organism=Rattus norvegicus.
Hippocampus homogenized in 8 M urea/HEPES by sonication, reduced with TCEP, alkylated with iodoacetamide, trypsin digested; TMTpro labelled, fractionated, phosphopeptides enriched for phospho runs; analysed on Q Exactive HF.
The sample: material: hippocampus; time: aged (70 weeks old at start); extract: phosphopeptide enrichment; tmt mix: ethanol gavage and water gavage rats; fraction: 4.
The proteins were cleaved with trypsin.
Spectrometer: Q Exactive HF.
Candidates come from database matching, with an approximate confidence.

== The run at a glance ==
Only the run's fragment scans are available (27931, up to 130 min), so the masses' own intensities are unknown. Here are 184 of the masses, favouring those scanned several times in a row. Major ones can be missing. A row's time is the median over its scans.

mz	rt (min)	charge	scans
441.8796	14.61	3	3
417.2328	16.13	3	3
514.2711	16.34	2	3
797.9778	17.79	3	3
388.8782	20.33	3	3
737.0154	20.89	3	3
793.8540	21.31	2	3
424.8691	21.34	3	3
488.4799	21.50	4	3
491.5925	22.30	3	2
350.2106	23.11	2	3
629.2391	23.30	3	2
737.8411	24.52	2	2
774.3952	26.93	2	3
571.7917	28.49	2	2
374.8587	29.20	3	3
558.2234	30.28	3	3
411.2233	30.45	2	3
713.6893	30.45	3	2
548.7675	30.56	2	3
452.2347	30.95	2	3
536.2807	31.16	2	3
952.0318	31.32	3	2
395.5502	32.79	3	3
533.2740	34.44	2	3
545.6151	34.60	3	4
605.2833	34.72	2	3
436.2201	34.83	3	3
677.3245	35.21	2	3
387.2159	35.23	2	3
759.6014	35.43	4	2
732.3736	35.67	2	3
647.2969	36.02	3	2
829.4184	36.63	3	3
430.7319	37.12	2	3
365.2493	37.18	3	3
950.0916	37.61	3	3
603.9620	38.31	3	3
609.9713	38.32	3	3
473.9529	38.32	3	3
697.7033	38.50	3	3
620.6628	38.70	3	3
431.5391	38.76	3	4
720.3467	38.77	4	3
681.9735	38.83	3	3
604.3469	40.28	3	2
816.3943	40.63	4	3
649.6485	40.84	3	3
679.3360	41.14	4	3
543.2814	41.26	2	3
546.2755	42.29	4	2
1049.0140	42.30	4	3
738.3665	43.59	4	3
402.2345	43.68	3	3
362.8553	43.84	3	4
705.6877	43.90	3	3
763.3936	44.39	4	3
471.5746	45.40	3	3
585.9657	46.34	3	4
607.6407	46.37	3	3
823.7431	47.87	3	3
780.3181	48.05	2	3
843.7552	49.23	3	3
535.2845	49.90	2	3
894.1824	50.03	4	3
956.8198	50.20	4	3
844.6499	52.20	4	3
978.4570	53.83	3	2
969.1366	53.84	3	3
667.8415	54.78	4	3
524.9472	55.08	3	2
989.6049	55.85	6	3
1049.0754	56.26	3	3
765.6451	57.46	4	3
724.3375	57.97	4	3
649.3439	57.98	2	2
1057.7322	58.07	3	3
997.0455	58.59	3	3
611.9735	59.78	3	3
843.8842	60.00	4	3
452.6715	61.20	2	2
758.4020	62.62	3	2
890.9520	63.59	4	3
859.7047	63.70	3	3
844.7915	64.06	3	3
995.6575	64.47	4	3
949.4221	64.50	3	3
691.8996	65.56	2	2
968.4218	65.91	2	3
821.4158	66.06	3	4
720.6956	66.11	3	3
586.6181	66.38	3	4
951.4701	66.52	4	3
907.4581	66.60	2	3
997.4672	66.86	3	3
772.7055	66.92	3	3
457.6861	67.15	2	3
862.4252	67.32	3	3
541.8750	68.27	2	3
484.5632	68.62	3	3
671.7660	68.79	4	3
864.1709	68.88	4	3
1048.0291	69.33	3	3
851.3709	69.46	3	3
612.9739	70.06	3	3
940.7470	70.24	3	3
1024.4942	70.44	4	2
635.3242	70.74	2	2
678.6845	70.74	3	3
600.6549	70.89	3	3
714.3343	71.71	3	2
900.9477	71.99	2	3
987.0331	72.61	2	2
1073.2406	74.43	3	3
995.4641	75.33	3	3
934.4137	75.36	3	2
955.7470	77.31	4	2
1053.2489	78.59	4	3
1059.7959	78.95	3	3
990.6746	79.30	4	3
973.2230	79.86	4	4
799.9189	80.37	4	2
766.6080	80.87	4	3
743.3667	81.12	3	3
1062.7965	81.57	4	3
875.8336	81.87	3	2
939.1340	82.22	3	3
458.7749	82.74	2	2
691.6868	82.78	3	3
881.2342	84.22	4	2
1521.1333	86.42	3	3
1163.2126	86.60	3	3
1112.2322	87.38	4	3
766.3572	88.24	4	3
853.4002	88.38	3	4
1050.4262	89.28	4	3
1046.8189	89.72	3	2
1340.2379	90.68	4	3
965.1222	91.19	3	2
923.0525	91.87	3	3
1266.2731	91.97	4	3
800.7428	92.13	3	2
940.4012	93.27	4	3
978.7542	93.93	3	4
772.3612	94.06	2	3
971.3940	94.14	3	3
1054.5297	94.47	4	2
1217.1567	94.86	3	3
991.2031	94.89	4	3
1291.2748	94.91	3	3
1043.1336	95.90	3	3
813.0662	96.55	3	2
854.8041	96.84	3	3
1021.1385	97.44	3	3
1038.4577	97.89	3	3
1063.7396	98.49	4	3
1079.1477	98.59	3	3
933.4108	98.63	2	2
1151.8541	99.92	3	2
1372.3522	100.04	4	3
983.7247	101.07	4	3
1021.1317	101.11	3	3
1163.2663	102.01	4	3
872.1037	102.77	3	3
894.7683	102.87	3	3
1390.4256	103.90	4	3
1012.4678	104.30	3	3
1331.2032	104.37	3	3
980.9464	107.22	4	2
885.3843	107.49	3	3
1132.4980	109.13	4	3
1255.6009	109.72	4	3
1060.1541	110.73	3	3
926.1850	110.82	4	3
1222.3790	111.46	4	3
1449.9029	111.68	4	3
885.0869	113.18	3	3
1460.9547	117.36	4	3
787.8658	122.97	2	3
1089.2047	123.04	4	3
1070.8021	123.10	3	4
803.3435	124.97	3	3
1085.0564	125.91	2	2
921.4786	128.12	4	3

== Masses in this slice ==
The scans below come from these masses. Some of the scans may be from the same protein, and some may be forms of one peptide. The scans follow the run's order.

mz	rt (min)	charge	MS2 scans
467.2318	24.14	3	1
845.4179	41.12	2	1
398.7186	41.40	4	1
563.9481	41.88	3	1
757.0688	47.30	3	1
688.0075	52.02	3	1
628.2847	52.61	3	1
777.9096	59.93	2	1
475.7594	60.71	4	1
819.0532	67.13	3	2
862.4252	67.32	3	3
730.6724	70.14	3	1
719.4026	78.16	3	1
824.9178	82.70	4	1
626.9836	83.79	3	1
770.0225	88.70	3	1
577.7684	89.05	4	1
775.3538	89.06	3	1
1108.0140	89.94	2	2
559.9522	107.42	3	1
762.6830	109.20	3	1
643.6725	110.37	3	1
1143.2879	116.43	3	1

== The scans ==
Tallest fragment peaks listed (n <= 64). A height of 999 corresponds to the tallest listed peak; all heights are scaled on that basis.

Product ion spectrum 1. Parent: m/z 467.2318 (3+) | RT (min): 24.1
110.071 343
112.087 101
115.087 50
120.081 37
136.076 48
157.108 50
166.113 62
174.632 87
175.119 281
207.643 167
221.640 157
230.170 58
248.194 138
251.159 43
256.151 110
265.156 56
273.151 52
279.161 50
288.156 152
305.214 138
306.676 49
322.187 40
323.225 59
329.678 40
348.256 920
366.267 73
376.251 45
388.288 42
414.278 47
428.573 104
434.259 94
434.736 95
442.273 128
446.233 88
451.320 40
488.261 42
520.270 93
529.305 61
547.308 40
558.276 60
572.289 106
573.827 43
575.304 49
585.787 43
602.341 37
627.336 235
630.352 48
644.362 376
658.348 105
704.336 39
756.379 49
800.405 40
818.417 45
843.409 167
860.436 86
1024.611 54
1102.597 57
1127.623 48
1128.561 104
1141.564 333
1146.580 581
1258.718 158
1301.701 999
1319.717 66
Plausible peptides:
  [TMTpro]-HSEPS[Phospho]RFR (confident)
Peak annotations: 110.071 [imm. H]; 112.087 [imm. R-NH3]; 120.081 [imm. F]; 157.108 [y1-H2O]; 175.119 [y1]; 221.640 [b1(2+)]; 256.151 [b2-H2O(2+)]; 265.156 [b2(2+)]; 305.214 [intact tag]; 322.187 [y2]; 329.678 [b3(2+)]; 414.278 [a1]; 442.273 [b1]; 529.305 [b2]; 547.308 [y4-H3PO4]; 630.352 [a3]; 644.362 [y5-H3PO4]; 658.348 [b3]; 860.436 [y7-H3PO4]

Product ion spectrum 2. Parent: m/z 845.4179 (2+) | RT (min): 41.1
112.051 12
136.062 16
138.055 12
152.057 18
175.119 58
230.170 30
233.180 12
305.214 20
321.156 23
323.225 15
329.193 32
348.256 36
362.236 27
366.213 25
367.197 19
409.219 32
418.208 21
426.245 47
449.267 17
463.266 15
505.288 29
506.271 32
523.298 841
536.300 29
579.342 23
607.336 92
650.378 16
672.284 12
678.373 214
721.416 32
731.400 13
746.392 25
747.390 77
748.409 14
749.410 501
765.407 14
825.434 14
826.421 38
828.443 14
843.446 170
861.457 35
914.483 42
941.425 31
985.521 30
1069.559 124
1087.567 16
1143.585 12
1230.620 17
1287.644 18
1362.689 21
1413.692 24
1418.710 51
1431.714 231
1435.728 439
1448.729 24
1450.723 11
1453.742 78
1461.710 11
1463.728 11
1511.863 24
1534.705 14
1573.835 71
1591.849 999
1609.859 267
Plausible peptides:
  [TMTpro]-GSSAAAPPGS[Phospho]PPPGR (confident)
Peak annotations: 175.119 [y1]; 305.214 [intact tag]; 329.193 [y3]; 362.236 [b1]; 409.219 [y4-NH3]; 426.245 [y4]; 449.267 [b2]; 506.271 [y5-NH3]; 523.298 [y5]; 536.300 [b3]; 579.342 [a4]; 607.336 [b4]; 650.378 [a5]; 672.284 [y6-H2O]; 678.373 [b5]; 721.416 [a6]; 731.400 [b6-H2O]; 746.392 [y8-H3PO4]; 749.410 [b6]; 843.446 [y9-H3PO4]; 914.483 [y10-H3PO4]; 941.425 [y9]; 985.521 [y11-H3PO4]; 1069.559 [b10-H3PO4]; 1143.585 [y13-H3PO4]; 1230.620 [y14-H3PO4]

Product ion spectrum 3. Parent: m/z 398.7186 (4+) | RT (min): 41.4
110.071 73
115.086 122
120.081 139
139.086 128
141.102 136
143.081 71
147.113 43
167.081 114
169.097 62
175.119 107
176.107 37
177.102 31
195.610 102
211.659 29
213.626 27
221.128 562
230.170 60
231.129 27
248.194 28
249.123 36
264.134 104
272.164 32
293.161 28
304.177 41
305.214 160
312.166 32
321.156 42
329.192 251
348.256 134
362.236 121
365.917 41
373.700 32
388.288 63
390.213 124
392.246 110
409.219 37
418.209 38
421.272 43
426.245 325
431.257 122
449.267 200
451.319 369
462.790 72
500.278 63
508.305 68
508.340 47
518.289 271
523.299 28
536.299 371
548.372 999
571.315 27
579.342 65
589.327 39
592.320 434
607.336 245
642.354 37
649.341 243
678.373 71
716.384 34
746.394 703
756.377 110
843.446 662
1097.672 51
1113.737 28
Relative to scan 2, the neutral mass is about 97.98 Da lighter. Recurring here: that scan's b2, b3, b4, b5, y1, y3, y4 and y5. Shifted by that mass: that scan's y9 to 843.446.
Plausible peptides:
  [TMTpro]-GSSAAAPPGS[Dehydrated]PPPGR (fairly confident)
Peak annotations: 115.086 [internal AA-CO]; 139.086 [internal S[Dehydrated]P-CO]; 141.102 [internal AP-CO]; 143.081 [internal AA]; 167.081 [internal S[Dehydrated]P]; 169.097 [internal AP]; 175.119 [y1]; 213.626 [y4(2+)]; 264.134 [internal S[Dehydrated]PP]; 305.214 [intact tag]; 312.166 [y3-NH3]; 321.156 [internal PPGS[Dehydrated]]; 329.192 [y3]; 362.236 [b1]; 373.700 [y8(2+)]; 409.219 [y4-NH3]; 418.209 [internal PPGS[Dehydrated]P]; 421.272 [a2]; 426.245 [y4]; 431.257 [b2-H2O]; 449.267 [b2]; 508.305 [a3]; 518.289 [b3-H2O]; 523.299 [y5]; 536.299 [b3]; 579.342 [a4]; 589.327 [b4-H2O]; 592.320 [y6]; 607.336 [b4]; 649.341 [y7]; 678.373 [b5]; 746.394 [y8]; 843.446 [y9]

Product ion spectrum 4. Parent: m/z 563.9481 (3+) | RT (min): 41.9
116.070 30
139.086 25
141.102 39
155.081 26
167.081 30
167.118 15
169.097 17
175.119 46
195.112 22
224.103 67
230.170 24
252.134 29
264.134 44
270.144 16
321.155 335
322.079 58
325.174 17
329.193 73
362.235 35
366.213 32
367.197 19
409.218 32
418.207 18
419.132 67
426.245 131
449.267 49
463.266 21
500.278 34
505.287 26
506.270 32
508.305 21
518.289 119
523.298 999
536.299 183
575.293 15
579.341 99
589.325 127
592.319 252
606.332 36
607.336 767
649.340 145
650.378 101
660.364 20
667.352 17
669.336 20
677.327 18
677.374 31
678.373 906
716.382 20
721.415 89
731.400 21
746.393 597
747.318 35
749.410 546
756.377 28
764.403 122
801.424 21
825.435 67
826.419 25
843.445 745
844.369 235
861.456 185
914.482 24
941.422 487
Same neutral mass as scan 2, in a different charge state. Recurring here: scan 2's b4, b5, b6, y1, y3, y4, y5 and y9.
Plausible peptides:
  [TMTpro]-GSSAAAPPGS[Phospho]PPPGR (confident)
Peak annotations: 141.102 [internal AP-CO]; 155.081 [internal PG]; 167.118 [internal PP-CO]; 169.097 [internal AP]; 175.119 [y1]; 195.112 [internal PP]; 252.134 [internal PPG]; 322.079 [internal PGS[Phospho]]; 325.174 [y7-H3PO4(2+)]; 329.193 [y3]; 362.235 [b1]; 409.218 [y4-NH3]; 419.132 [internal PPGS[Phospho]]; 426.245 [y4]; 449.267 [b2]; 506.270 [y5-NH3]; 508.305 [a3]; 518.289 [b3-H2O]; 523.298 [y5]; 536.299 [b3]; 579.341 [a4]; 589.325 [b4-H2O]; 592.319 [y6-H3PO4]; 607.336 [b4]; 649.340 [y7-H3PO4]; 650.378 [a5]; 660.364 [b5-H2O]; 678.373 [b5]; 721.415 [a6]; 731.400 [b6-H2O]; 746.393 [y8-H3PO4]; 747.318 [y7]; 749.410 [b6]; 843.445 [y9-H3PO4]; 844.369 [y8]; 914.482 [y10-H3PO4]; 941.422 [y9]

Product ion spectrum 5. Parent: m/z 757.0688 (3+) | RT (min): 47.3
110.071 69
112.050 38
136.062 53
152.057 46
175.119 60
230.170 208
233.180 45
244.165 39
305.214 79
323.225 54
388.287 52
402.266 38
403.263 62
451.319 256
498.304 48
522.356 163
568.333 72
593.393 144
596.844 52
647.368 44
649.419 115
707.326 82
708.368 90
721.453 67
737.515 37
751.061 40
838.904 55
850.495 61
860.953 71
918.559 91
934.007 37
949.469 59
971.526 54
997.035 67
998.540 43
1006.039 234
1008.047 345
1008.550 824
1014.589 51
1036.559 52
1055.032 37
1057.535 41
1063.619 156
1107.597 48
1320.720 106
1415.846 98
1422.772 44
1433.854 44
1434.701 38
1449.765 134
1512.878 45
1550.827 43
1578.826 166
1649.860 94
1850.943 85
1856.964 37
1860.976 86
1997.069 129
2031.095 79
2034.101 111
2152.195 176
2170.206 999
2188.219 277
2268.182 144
Plausible peptides:
  [TMTpro]-K[TMTpro]EES[Phospho]AGEEQAAK[TMTpro] (confident)
Peak annotations: 305.214 [intact tag]; 451.319 [y1]; 498.304 [b3(2+)]; 522.356 [y2]; 568.333 [b5-H3PO4(2+)]; 593.393 [y3]; 596.844 [b6-H3PO4(2+)]; 721.453 [y4]; 737.515 [b1]; 751.061 [prec-H2O(3+)]; 838.904 [b9(2+)]; 850.495 [y5]; 860.953 [b11-H3PO4(2+)]; 1036.559 [y7]; 1107.597 [y8]; 1434.701 [y11-H3PO4]; 1578.826 [b9-H3PO4]; 1649.860 [b10-H3PO4]

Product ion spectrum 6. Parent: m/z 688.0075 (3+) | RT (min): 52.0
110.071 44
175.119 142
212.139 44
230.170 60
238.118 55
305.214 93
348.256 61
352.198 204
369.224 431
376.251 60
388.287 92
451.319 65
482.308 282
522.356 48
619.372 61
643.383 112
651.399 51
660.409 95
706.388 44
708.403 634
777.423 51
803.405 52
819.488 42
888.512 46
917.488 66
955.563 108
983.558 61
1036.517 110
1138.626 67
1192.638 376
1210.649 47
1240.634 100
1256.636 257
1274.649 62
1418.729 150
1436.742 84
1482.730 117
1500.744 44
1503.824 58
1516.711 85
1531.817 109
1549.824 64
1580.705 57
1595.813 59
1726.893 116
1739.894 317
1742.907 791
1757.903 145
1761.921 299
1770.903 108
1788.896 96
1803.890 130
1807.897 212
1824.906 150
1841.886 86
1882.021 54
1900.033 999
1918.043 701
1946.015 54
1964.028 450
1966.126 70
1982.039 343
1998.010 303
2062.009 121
Plausible peptides:
  [TMTpro]-AQRPPEGM[Oxidation]S[Phospho]PELPPR (confident)
Peak annotations: 175.119 [y1]; 305.214 [intact tag]; 348.256 [a1]; 352.198 [y3-NH3]; 369.224 [y3]; 376.251 [b1]; 482.308 [y4]; 643.383 [b3-NH3]; 660.409 [b3]; 708.403 [y6]; 777.423 [y7-H3PO4]; 955.563 [a6]; 983.558 [b6]; 1256.636 [b9-H3PO4]; 1482.730 [b11-H3PO4]; 1516.711 [b11-CH4SO]; 1580.705 [b11]; 1595.813 [b12-H3PO4]; 2062.009 [prec]

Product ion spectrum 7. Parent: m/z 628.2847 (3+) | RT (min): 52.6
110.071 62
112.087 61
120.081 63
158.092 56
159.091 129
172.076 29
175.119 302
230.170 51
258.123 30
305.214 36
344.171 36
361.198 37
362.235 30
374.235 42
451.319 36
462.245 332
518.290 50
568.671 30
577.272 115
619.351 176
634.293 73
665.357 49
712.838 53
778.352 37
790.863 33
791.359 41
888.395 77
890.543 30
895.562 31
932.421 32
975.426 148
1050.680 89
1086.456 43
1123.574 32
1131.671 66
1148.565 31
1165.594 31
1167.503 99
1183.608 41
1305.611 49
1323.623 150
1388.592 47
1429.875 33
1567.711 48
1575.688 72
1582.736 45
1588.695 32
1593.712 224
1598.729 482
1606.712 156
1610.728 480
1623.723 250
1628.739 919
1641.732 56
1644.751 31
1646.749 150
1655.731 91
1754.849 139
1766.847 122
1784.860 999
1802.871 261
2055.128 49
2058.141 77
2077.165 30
Plausible peptides:
  [TMTpro]-GSS[Phospho]FQSGRDDTWR (leaning)
  [TMTpro]-GS[Phospho]SFQSGRDDTWR (doubtful)
Positional isomers that this scan does not fully resolve.
Peak annotations for the first candidate: 112.087 [imm. R-NH3]; 120.081 [imm. F]; 158.092 [y1-NH3]; 159.091 [imm. W]; 175.119 [y1]; 305.214 [intact tag]; 344.171 [y2-NH3]; 361.198 [y2]; 362.235 [b1]; 462.245 [y3]; 518.290 [b3-H3PO4]; 577.272 [y4]; 634.293 [y10(2+)]; 665.357 [b4-H3PO4]; 712.838 [b11-H3PO4(2+)]; 888.395 [y7-NH3]; 975.426 [y8-NH3]; 1323.623 [b10-H3PO4]

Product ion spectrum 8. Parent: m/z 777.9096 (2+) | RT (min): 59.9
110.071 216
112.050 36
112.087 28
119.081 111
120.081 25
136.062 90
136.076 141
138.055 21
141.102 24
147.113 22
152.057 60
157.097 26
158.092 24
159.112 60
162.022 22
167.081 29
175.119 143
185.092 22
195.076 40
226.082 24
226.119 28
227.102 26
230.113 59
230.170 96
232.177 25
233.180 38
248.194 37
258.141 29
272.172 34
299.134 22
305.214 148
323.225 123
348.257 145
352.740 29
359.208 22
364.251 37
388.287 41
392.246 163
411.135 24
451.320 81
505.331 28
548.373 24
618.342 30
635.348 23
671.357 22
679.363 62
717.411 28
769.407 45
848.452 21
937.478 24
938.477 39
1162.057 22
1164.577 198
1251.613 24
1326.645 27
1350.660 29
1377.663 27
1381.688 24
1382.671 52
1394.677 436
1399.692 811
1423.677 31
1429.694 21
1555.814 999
Plausible peptides:
  [TMTpro]-SPEVMSTVSGTR (fairly confident)
Peak annotations: 112.087 [imm. R-NH3]; 158.092 [y1-NH3]; 175.119 [y1]; 305.214 [intact tag]; 364.251 [a1]; 392.246 [b1]; 618.342 [b3]; 717.411 [b4]; 848.452 [b5]; 937.478 [y9]

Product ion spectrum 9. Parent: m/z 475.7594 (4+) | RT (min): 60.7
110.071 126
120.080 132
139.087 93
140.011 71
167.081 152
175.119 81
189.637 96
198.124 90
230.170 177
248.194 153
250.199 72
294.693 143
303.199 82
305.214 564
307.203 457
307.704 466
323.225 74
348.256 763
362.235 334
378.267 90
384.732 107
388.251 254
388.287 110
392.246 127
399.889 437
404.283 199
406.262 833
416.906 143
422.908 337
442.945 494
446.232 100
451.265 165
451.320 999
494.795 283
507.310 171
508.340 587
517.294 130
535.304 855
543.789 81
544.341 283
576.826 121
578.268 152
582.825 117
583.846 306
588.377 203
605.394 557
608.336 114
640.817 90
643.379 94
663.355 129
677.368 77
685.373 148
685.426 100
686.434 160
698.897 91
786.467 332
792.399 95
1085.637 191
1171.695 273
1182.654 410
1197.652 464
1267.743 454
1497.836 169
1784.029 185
Plausible peptides: unassigned

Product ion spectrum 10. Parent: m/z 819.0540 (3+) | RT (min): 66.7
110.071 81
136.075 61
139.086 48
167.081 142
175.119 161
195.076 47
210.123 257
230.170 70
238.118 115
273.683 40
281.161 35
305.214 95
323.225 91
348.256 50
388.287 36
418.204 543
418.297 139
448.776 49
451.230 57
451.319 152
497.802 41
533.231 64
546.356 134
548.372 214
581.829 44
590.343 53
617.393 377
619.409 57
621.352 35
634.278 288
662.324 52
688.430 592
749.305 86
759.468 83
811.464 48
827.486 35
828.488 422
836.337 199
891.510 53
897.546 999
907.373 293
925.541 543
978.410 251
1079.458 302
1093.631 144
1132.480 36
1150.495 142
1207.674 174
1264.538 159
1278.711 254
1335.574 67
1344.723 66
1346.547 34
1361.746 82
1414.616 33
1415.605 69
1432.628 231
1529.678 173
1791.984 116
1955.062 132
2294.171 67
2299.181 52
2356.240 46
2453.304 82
Plausible peptides:
  [TMTpro]-IQAAASPPANAT[Phospho]AASDTN[Deamidated]AGDR (leaning)
Peak annotations: 175.119 [y1]; 305.214 [intact tag]; 418.204 [y4]; 418.297 [b1]; 451.230 [internal PPANA]; 533.231 [y5]; 546.356 [b2]; 617.393 [b3]; 634.278 [y6]; 688.430 [b4]; 749.305 [y7]; 759.468 [b5]; 828.488 [b6-H2O]; 836.337 [y8]; 907.373 [y9]; 925.541 [b7-H2O]; 978.410 [y10]; 1093.631 [b9-H2O]; 1132.480 [y12-H3PO4]; 1207.674 [b10-H2O]; 1278.711 [b11-H2O]; 1414.616 [y15-H3PO4]

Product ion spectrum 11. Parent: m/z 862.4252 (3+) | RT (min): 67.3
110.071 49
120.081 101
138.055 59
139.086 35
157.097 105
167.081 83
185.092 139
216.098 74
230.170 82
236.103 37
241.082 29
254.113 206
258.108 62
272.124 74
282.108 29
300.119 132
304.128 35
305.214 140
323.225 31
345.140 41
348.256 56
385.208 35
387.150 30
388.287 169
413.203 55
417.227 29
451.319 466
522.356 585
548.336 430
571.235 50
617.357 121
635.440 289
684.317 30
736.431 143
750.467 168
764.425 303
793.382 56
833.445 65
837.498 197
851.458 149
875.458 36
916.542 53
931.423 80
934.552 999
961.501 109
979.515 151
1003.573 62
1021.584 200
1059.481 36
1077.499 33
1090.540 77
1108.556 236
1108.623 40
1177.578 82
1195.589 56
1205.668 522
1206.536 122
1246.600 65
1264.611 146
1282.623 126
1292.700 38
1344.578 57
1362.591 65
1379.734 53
Plausible peptides:
  [TMTpro]-YS[Phospho]IQNTDSSS[Phospho]LLVIPQVTR (doubtful)
  [TMTpro]-YS[Phospho]IQNTDSS[Phospho]SLLVIPQVTR (doubtful)
  [TMTpro]-YS[Phospho]IQNTDSSSLLVIPQVT[Phospho]R (doubtful)
  [TMTpro]-YSIQNT[Phospho]DSSS[Phospho]LLVIPQVTR (doubtful)
Positional isomers that this scan does not fully resolve.
Peak annotations for the first candidate: 305.214 [intact tag]; 1108.556 [b7-H3PO4]; 1195.589 [b8-H3PO4]; 1205.668 [y10]; 1206.536 [b7]; 1282.623 [b9-H3PO4]; 1292.700 [y11]; 1362.591 [b9-H2O]; 1379.734 [y12]

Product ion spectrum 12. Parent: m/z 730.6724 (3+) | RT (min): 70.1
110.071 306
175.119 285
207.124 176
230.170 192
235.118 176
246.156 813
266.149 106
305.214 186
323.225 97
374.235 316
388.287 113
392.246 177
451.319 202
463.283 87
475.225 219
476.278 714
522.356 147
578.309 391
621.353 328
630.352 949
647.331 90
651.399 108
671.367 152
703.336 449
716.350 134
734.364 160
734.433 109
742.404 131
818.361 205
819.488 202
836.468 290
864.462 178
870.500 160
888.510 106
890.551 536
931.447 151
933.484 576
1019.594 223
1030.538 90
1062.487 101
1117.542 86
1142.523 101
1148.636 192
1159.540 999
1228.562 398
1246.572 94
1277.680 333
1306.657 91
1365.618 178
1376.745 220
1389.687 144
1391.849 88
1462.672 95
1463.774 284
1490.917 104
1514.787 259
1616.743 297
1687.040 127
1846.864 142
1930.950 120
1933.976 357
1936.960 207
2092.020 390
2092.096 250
Plausible peptides:
  [TMTpro]-GNPGPHS[Phospho]PMLDLDNDAR (confident)
Peak annotations: 110.071 [imm. H]; 175.119 [y1]; 207.124 [internal PH-CO]; 235.118 [internal PH]; 246.156 [y2]; 305.214 [intact tag]; 475.225 [y4]; 476.278 [b2]; 630.352 [b4]; 703.336 [y6]; 818.361 [y7]; 836.468 [a6]; 864.462 [b6]; 931.447 [y8]; 933.484 [b7-H3PO4]; 1030.538 [b8-H3PO4]; 1062.487 [y9]; 1142.523 [y10-NH3]; 1159.540 [y10]; 1228.562 [y11-H3PO4]; 1365.618 [y12-H3PO4]; 1389.687 [b11-H3PO4]; 1462.672 [y13-H3PO4]; 1616.743 [y15-H3PO4]; 1846.864 [b15-H3PO4]

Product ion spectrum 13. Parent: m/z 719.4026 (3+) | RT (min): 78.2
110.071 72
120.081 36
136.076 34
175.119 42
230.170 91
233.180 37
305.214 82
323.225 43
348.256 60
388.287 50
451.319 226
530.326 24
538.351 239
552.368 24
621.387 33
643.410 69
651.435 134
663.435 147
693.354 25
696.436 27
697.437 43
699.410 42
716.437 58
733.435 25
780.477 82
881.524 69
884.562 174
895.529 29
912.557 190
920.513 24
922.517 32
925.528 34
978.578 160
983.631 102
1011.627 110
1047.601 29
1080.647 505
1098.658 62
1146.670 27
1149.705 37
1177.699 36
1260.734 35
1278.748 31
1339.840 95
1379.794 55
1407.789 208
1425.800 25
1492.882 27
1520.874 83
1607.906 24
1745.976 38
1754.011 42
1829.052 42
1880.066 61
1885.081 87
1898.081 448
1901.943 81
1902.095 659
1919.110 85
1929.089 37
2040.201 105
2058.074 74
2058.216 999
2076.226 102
Plausible peptides:
  [TMTpro]-RAPSPVVS[Phospho]PTELSK[TMTpro] (confident)
Peak annotations: 305.214 [intact tag]; 451.319 [y1]; 538.351 [y2]; 651.435 [y3]; 699.410 [b4-NH3]; 716.437 [b4]; 780.477 [y4]; 881.524 [y5]; 884.562 [a6]; 895.529 [b6-NH3]; 912.557 [b6]; 978.578 [y6]; 983.631 [a7]; 1011.627 [b7]; 1047.601 [y7-H3PO4]; 1080.647 [b8-H3PO4]; 1146.670 [y8-H3PO4]; 1177.699 [b9-H3PO4]; 1278.748 [b10-H3PO4]; 1407.789 [b11-H3PO4]; 1520.874 [b12-H3PO4]; 1607.906 [b13-H3PO4]

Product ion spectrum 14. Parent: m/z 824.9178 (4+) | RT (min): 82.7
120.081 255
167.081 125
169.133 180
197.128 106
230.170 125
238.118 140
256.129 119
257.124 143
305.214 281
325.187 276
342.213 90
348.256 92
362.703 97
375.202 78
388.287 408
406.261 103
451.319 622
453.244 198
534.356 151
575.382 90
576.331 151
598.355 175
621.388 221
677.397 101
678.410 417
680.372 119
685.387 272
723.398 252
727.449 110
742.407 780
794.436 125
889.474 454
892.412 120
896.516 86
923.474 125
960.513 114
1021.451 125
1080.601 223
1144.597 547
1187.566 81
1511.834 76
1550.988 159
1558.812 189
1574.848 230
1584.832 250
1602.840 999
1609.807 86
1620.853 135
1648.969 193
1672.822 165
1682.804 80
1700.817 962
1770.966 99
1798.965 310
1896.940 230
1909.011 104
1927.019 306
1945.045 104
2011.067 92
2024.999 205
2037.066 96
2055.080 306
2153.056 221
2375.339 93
Plausible peptides:
  [TMTpro]-TTS[Phospho]FAESC[Carbamidomethyl]K[TMTpro]PVQQPSAFGSM[Oxidation]K[TMTpro] (tentative)
  [TMTpro]-TT[Phospho]SFAESC[Carbamidomethyl]K[TMTpro]PVQQPSAFGSM[Oxidation]K[TMTpro] (doubtful)
Positional isomers that this scan does not fully resolve.
Peak annotations for the first candidate: 120.081 [imm. F]; 169.133 [internal PV-CO]; 197.128 [internal PV]; 238.118 [internal PSA-H2O]; 256.129 [internal PSA]; 257.124 [internal QQ]; 305.214 [intact tag]; 325.187 [internal PVQ]; 362.703 [y4-H2O(2+)]; 406.261 [b1]; 451.319 [y1]; 453.244 [internal PVQQ]; 534.356 [y2-CH4SO]; 576.331 [b3-H3PO4]; 598.355 [y2]; 621.388 [y3-CH4SO]; 678.410 [y4-CH4SO]; 680.372 [internal SC[Carbamidomethyl]K[TMTpro]]; 685.387 [y3]; 723.398 [b4-H3PO4]; 742.407 [y4]; 794.436 [b5-H3PO4]; 889.474 [y5]; 892.412 [b5]; 896.516 [y6-CH4SO]; 923.474 [b6-H3PO4]; 960.513 [y6]; 1021.451 [b6]; 1080.601 [y8-CH4SO]; 1144.597 [y8]; 1602.840 [b9-H3PO4]; 1672.822 [a9]; 1682.804 [b9-H2O]; 1700.817 [b9]; 1798.965 [b11-H3PO4]; 1896.940 [b11]; 1927.019 [b12-H3PO4]; 2024.999 [b12]; 2055.080 [b13-H3PO4]; 2153.056 [b13]

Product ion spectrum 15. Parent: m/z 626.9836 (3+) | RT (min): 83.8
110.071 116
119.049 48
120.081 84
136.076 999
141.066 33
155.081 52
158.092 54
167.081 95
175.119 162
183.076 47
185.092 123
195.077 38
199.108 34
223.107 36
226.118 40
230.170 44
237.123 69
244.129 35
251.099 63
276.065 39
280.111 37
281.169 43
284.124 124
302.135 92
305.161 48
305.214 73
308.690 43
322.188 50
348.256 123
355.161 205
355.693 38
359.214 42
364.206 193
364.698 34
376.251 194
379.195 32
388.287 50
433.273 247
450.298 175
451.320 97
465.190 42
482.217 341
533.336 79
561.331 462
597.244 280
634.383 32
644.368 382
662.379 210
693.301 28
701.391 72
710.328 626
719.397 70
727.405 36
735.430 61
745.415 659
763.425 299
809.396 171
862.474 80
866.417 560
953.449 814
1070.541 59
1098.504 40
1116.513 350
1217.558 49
Plausible peptides:
  [TMTpro]-AGQTTYSGVIDC[Carbamidomethyl]FR (confident)
Peak annotations: 120.081 [imm. F]; 136.076 [imm. Y]; 158.092 [y1-NH3]; 175.119 [y1]; 226.118 [internal SGV-H2O]; 244.129 [internal SGV]; 276.065 [internal DC[Carbamidomethyl]]; 305.161 [y2-NH3]; 305.214 [intact tag]; 322.188 [y2]; 348.256 [a1]; 376.251 [b1]; 433.273 [b2]; 465.190 [y3-NH3]; 482.217 [y3]; 533.336 [a3]; 561.331 [b3]; 597.244 [y4]; 634.383 [a4]; 644.368 [b4-H2O]; 662.379 [b4]; 693.301 [y5-NH3]; 710.328 [y5]; 735.430 [a5]; 745.415 [b5-H2O]; 763.425 [b5]; 809.396 [y6]; 866.417 [y7]; 953.449 [y8]; 1070.541 [b8]; 1098.504 [y9-H2O]; 1116.513 [y9]; 1217.558 [y10]

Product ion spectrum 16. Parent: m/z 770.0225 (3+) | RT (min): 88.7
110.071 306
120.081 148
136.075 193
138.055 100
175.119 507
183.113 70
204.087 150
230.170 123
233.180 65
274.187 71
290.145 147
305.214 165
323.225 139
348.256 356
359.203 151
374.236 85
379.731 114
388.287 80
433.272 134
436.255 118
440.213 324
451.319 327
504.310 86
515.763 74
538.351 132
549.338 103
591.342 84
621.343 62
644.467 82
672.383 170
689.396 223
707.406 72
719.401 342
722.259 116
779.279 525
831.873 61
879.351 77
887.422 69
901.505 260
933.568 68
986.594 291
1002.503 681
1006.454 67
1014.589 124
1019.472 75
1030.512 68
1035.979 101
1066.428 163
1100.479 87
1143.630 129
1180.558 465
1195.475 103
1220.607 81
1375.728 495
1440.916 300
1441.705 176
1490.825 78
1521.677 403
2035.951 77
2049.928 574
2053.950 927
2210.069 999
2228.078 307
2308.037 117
Plausible peptides:
  [TMTpro]-MLAS[Phospho]PEDFETVREEDR (fairly confident)
Peak annotations: 120.081 [imm. F]; 175.119 [y1]; 290.145 [y2]; 305.214 [intact tag]; 436.255 [b1]; 549.338 [b2]; 689.396 [b4-H3PO4]; 887.422 [y7-NH3]; 1030.512 [b7-H3PO4]; 1180.558 [y9]; 1521.677 [y12]; 2035.951 [b15-H3PO4]; 2308.037 [prec]

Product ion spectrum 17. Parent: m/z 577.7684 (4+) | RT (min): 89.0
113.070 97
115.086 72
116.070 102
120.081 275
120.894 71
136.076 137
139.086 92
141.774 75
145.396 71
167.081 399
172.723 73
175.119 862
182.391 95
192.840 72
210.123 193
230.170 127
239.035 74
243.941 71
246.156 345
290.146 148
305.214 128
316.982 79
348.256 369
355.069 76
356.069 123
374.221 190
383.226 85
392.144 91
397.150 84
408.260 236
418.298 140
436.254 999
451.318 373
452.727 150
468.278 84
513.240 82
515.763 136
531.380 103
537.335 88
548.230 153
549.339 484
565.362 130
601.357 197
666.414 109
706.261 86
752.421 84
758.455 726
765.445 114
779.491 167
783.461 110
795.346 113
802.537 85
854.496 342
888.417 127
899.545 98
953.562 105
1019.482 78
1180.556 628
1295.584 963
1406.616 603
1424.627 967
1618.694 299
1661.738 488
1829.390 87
Same neutral mass as scan 16, at another charge and at about the same time. Recurring here: that scan's b1, b2, y1, y2 and y9.
Plausible peptides:
  [TMTpro]-MLAS[Phospho]PEDFETVREEDR (confident)
Peak annotations: 120.081 [imm. F]; 175.119 [y1]; 290.146 [y2]; 305.214 [intact tag]; 392.144 [internal EDF]; 408.260 [a1]; 436.254 [b1]; 452.727 [y7(2+)]; 548.230 [y4]; 549.339 [b2]; 1180.556 [y9]; 1295.584 [y10]; 1406.616 [y11-H2O]; 1424.627 [y11]; 1661.738 [y14-H3PO4]

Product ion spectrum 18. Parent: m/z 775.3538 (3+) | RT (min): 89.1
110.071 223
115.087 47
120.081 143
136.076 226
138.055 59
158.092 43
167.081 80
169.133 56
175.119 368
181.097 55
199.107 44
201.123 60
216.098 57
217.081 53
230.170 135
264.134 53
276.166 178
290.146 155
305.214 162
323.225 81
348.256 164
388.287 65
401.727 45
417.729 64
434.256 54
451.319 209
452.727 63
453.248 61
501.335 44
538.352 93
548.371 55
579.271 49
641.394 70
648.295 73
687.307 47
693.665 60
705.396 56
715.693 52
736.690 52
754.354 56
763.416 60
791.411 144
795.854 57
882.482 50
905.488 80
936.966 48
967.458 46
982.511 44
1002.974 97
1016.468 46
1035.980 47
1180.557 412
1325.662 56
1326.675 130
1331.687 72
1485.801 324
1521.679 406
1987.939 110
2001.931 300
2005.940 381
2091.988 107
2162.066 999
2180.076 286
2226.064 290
Against scan 16, the neutral mass is about 15.99 Da heavier. Recurring here: that scan's y1, y2 and y9.
Plausible peptides:
  [TMTpro]-M[Oxidation]LAS[Phospho]PEDFETVREEDR (confident)
Peak annotations: 120.081 [imm. F]; 158.092 [y1-NH3]; 175.119 [y1]; 290.146 [y2]; 305.214 [intact tag]; 452.727 [y7(2+)]; 501.335 [b2-CH4SO]; 648.295 [y10(2+)]; 687.307 [y5-NH3]; 705.396 [b4-H3PO4]; 795.854 [y13-H3PO4(2+)]; 1016.468 [y8-NH3]; 1180.557 [y9]

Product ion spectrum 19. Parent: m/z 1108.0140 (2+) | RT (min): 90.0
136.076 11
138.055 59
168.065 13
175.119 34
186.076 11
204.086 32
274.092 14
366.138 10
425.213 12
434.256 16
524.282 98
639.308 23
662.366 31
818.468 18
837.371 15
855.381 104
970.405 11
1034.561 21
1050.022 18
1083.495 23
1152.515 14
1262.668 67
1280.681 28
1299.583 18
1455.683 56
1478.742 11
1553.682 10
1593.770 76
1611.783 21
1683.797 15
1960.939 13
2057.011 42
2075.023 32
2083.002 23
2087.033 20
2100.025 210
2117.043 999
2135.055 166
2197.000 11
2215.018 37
Plausible peptides:
  [TMTpro]-ELDRFS[Phospho]LDSEDVYSR (confident)
Peak annotations: 136.076 [imm. Y]; 175.119 [y1]; 425.213 [y3]; 434.256 [b1]; 524.282 [y4]; 639.308 [y5]; 662.366 [b3]; 818.468 [b4]; 837.371 [y7-H2O]; 855.381 [y7]; 970.405 [y8]; 1034.561 [b6-H3PO4]; 1083.495 [y9]; 1152.515 [y10-H3PO4]; 1262.668 [b8-H3PO4]; 1299.583 [y11-H3PO4]; 1455.683 [y12-H3PO4]; 1478.742 [b10-H3PO4]; 1593.770 [b11-H3PO4]; 1683.797 [y14-H3PO4]; 2215.018 [prec]

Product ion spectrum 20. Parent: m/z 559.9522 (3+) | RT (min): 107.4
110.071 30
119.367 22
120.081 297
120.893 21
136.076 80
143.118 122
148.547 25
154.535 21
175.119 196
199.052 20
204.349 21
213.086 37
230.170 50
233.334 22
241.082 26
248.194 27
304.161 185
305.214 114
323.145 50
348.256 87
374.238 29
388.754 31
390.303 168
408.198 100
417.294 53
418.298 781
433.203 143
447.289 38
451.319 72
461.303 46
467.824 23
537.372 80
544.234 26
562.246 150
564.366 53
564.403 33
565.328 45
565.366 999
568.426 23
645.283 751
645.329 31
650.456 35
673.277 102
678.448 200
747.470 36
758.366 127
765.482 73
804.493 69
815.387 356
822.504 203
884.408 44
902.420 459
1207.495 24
Plausible peptides:
  [TMTpro]-IFLSGIT[Phospho]EEER (confident)
Peak annotations: 120.081 [imm. F]; 175.119 [y1]; 304.161 [y2]; 305.214 [intact tag]; 323.145 [y5-H3PO4(2+)]; 390.303 [a1]; 408.198 [y7-H3PO4(2+)]; 418.298 [b1]; 433.203 [y3]; 537.372 [a2]; 544.234 [y4-H2O]; 562.246 [y4]; 565.366 [b2]; 645.283 [y5-H3PO4]; 650.456 [a3]; 678.448 [b3]; 747.470 [b4-H2O]; 758.366 [y6-H3PO4]; 765.482 [b4]; 804.493 [b5-H2O]; 815.387 [y7-H3PO4]; 822.504 [b5]; 902.420 [y8-H3PO4]

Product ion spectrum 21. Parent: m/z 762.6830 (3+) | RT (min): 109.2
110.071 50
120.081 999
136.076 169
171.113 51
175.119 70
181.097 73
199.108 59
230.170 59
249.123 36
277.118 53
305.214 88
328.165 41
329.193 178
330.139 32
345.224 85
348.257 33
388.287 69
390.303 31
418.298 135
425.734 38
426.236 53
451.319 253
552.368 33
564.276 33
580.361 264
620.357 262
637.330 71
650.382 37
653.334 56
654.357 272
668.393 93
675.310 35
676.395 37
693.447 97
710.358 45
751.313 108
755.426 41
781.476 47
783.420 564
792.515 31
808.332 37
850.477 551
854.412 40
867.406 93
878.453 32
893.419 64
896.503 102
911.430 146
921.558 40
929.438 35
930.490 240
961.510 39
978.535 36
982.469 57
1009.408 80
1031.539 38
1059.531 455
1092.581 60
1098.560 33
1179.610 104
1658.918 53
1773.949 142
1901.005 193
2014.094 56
Plausible peptides:
  [TMTpro]-ISDYFEFAGGSGPGTS[Phospho]PGR (fairly confident)
  [TMTpro]-ISDYFEFAGGSGPGT[Phospho]SPGR (doubtful)
Positional isomers that this scan does not fully resolve.
Peak annotations for the first candidate: 120.081 [imm. F]; 136.076 [imm. Y]; 175.119 [y1]; 249.123 [internal FE-CO]; 277.118 [internal FE]; 305.214 [intact tag]; 329.193 [y3]; 390.303 [a1]; 418.298 [b1]; 620.357 [b3]; 653.334 [y7-H3PO4]; 710.358 [y8-H3PO4]; 751.313 [y7]; 755.426 [a4]; 783.420 [b4]; 808.332 [y8]; 854.412 [y10-H3PO4]; 911.430 [y11-H3PO4]; 930.490 [b5]; 982.469 [y12-H3PO4]; 1009.408 [y11]; 1031.539 [a6]; 1059.531 [b6]

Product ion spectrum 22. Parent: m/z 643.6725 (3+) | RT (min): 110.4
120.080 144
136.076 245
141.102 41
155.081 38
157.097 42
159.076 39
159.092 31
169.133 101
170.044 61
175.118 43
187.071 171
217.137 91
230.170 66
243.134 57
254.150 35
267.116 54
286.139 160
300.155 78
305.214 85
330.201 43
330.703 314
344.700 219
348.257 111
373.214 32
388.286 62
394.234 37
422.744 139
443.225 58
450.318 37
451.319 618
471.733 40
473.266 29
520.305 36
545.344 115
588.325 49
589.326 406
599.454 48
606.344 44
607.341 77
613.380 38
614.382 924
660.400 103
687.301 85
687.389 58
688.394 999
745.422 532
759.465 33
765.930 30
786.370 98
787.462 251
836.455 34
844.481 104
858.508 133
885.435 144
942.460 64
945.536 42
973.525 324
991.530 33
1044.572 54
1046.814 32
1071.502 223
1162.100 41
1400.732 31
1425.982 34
Plausible peptides:
  [TMTpro]-GTGS[Phospho]VVGELMYK[TMTpro] (confident)
Peak annotations: 136.076 [imm. Y]; 157.097 [internal VG]; 159.076 [internal TG]; 187.071 [internal GE]; 243.134 [internal EL]; 286.139 [internal VGE]; 300.155 [internal GEL]; 305.214 [intact tag]; 373.214 [y3(2+)]; 451.319 [y1]; 520.305 [b3]; 589.326 [b4-H3PO4]; 614.382 [y2]; 687.301 [b4]; 688.394 [b5-H3PO4]; 745.422 [y3]; 786.370 [b5]; 787.462 [b6-H3PO4]; 844.481 [b7-H3PO4]; 858.508 [y4]; 885.435 [b6]; 942.460 [b7]; 973.525 [b8-H3PO4]; 1044.572 [y6]; 1071.502 [b8]

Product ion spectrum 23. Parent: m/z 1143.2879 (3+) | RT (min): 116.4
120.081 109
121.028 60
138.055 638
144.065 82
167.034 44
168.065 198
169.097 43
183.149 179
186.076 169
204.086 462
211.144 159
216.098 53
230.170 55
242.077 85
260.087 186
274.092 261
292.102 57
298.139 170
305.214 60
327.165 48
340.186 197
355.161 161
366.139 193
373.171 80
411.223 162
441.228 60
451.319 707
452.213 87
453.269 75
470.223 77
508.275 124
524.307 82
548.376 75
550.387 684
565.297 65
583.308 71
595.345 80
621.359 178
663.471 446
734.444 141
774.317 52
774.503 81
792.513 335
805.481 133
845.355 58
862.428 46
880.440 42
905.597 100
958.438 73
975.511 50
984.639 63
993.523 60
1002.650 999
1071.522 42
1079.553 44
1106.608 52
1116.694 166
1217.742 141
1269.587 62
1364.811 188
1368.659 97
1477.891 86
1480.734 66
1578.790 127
Plausible peptides:
  DGSIPLPAEILAGGC[Carbamidomethyl]AGGSQVIFTNPLEIVK[TMTpro] (confident)
Peak annotations: 120.081 [imm. F]; 169.097 [internal PA]; 183.149 [internal IP-CO]; 211.144 [internal IP]; 216.098 [internal SQ]; 242.077 [b3-H2O]; 260.087 [b3]; 298.139 [internal PAE]; 305.214 [intact tag]; 340.186 [internal PLE]; 355.161 [b4-H2O]; 373.171 [b4]; 411.223 [internal LPAE]; 451.319 [y1]; 452.213 [b5-H2O]; 453.269 [internal PLEI]; 470.223 [b5]; 508.275 [internal PLPAE]; 524.307 [internal PAEIL]; 550.387 [y2]; 565.297 [b6-H2O]; 583.308 [b6]; 595.345 [internal PAEILA]; 621.359 [internal PLPAEI]; 663.471 [y3]; 774.503 [y4-H2O]; 792.513 [y4]; 862.428 [b9-H2O]; 880.440 [b9]; 905.597 [y5]; 975.511 [b10-H2O]; 984.639 [y6-H2O]; 993.523 [b10]; 1002.650 [y6]; 1106.608 [b11]; 1116.694 [y7]; 1217.742 [y8]; 1364.811 [y9]; 1477.891 [y10]

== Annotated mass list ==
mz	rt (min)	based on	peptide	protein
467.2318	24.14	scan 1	[TMTpro]-HSEPS[Phospho]RFR	Nefl
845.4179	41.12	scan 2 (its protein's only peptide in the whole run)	[TMTpro]-GSSAAAPPGS[Phospho]PPPGR	Stk32c (rests on one peptide)
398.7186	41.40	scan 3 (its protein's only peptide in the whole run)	[TMTpro]-GSSAAAPPGS[Dehydrated]PPPGR	Stk32c (rests on one peptide)
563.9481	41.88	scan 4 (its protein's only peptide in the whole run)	[TMTpro]-GSSAAAPPGS[Phospho]PPPGR	Stk32c (rests on one peptide)
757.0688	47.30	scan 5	[TMTpro]-K[TMTpro]EES[Phospho]AGEEQAAK[TMTpro]	Nefl
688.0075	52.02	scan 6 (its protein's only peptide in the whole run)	[TMTpro]-AQRPPEGM[Oxidation]S[Phospho]PELPPR	non-specific serine/threonine protein kinase (A6JB87) (rests on one peptide)
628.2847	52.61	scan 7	[TMTpro]-GSS[Phospho]FQSGRDDTWR (site uncertain)	Exoc2
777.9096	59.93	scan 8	[TMTpro]-SPEVMSTVSGTR	Shank2
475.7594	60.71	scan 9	no label	-
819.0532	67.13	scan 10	[TMTpro]-IQAAASPPANAT[Phospho]AASDTN[Deamidated]AGDR (uncertain)	Gsk3b, if the peptide is right
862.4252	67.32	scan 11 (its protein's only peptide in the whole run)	[TMTpro]-YS[Phospho]IQNTDSSS[Phospho]LLVIPQVTR (only a guess)	Ttn, if the peptide is right (rests on one peptide)
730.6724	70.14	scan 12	[TMTpro]-GNPGPHS[Phospho]PMLDLDNDAR	Exoc2
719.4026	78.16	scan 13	[TMTpro]-RAPSPVVS[Phospho]PTELSK[TMTpro]	Shank2
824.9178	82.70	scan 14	[TMTpro]-TTS[Phospho]FAESC[Carbamidomethyl]K[TMTpro]PVQQPSAFGSM[Oxidation]K[TMTpro] (site uncertain)	Gsk3b
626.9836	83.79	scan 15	[TMTpro]-AGQTTYSGVIDC[Carbamidomethyl]FR	Slc25a12
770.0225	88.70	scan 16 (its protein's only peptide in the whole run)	[TMTpro]-MLAS[Phospho]PEDFETVREEDR	Epb41l1 (or a close relative) (rests on one peptide)
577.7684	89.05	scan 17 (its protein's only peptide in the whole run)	[TMTpro]-MLAS[Phospho]PEDFETVREEDR	Epb41l1 (or a close relative) (rests on one peptide)
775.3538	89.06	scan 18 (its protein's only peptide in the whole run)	[TMTpro]-M[Oxidation]LAS[Phospho]PEDFETVREEDR	Epb41l1 (or a close relative) (rests on one peptide)
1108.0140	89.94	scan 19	[TMTpro]-ELDRFS[Phospho]LDSEDVYSR	Shank2
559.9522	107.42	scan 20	[TMTpro]-IFLSGIT[Phospho]EEER	Shank2
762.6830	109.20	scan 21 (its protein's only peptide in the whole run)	[TMTpro]-ISDYFEFAGGSGPGTS[Phospho]PGR (site uncertain)	Tlk2 (rests on one peptide)
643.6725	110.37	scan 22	[TMTpro]-GTGS[Phospho]VVGELMYK[TMTpro]	Slc25a12
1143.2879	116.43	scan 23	DGSIPLPAEILAGGC[Carbamidomethyl]AGGSQVIFTNPLEIVK[TMTpro]	Slc25a12

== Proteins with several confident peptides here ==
- Scans 1 and 5: 2 peptides of Neurofilament light polypeptide (Nefl, P19527). These scans cover residues 129-136 and 528-539 of its 542 residues.
- Scans 7 and 12: 2 peptides of Exocyst complex component 2 (Exoc2, O54921). These scans cover residues 398-414 and 430-442 of its 924 residues.
- Scans 8, 13, 19 and 20: 4 peptides of SH3 and multiple ankyrin repeat domains protein 2 (Shank2, Q9QX74). These scans cover residues 480-490, 581-595, 1286-1297 and 1331-1344 of its 1474 residues.
- Scans 15, 22 and 23: 3 peptides of Electrogenic aspartate/glutamate antiporter SLC25A12, mitochondrial (Slc25a12, F1LX07). These scans cover residues 358-369, 420-450 and 551-564 of its 676 residues.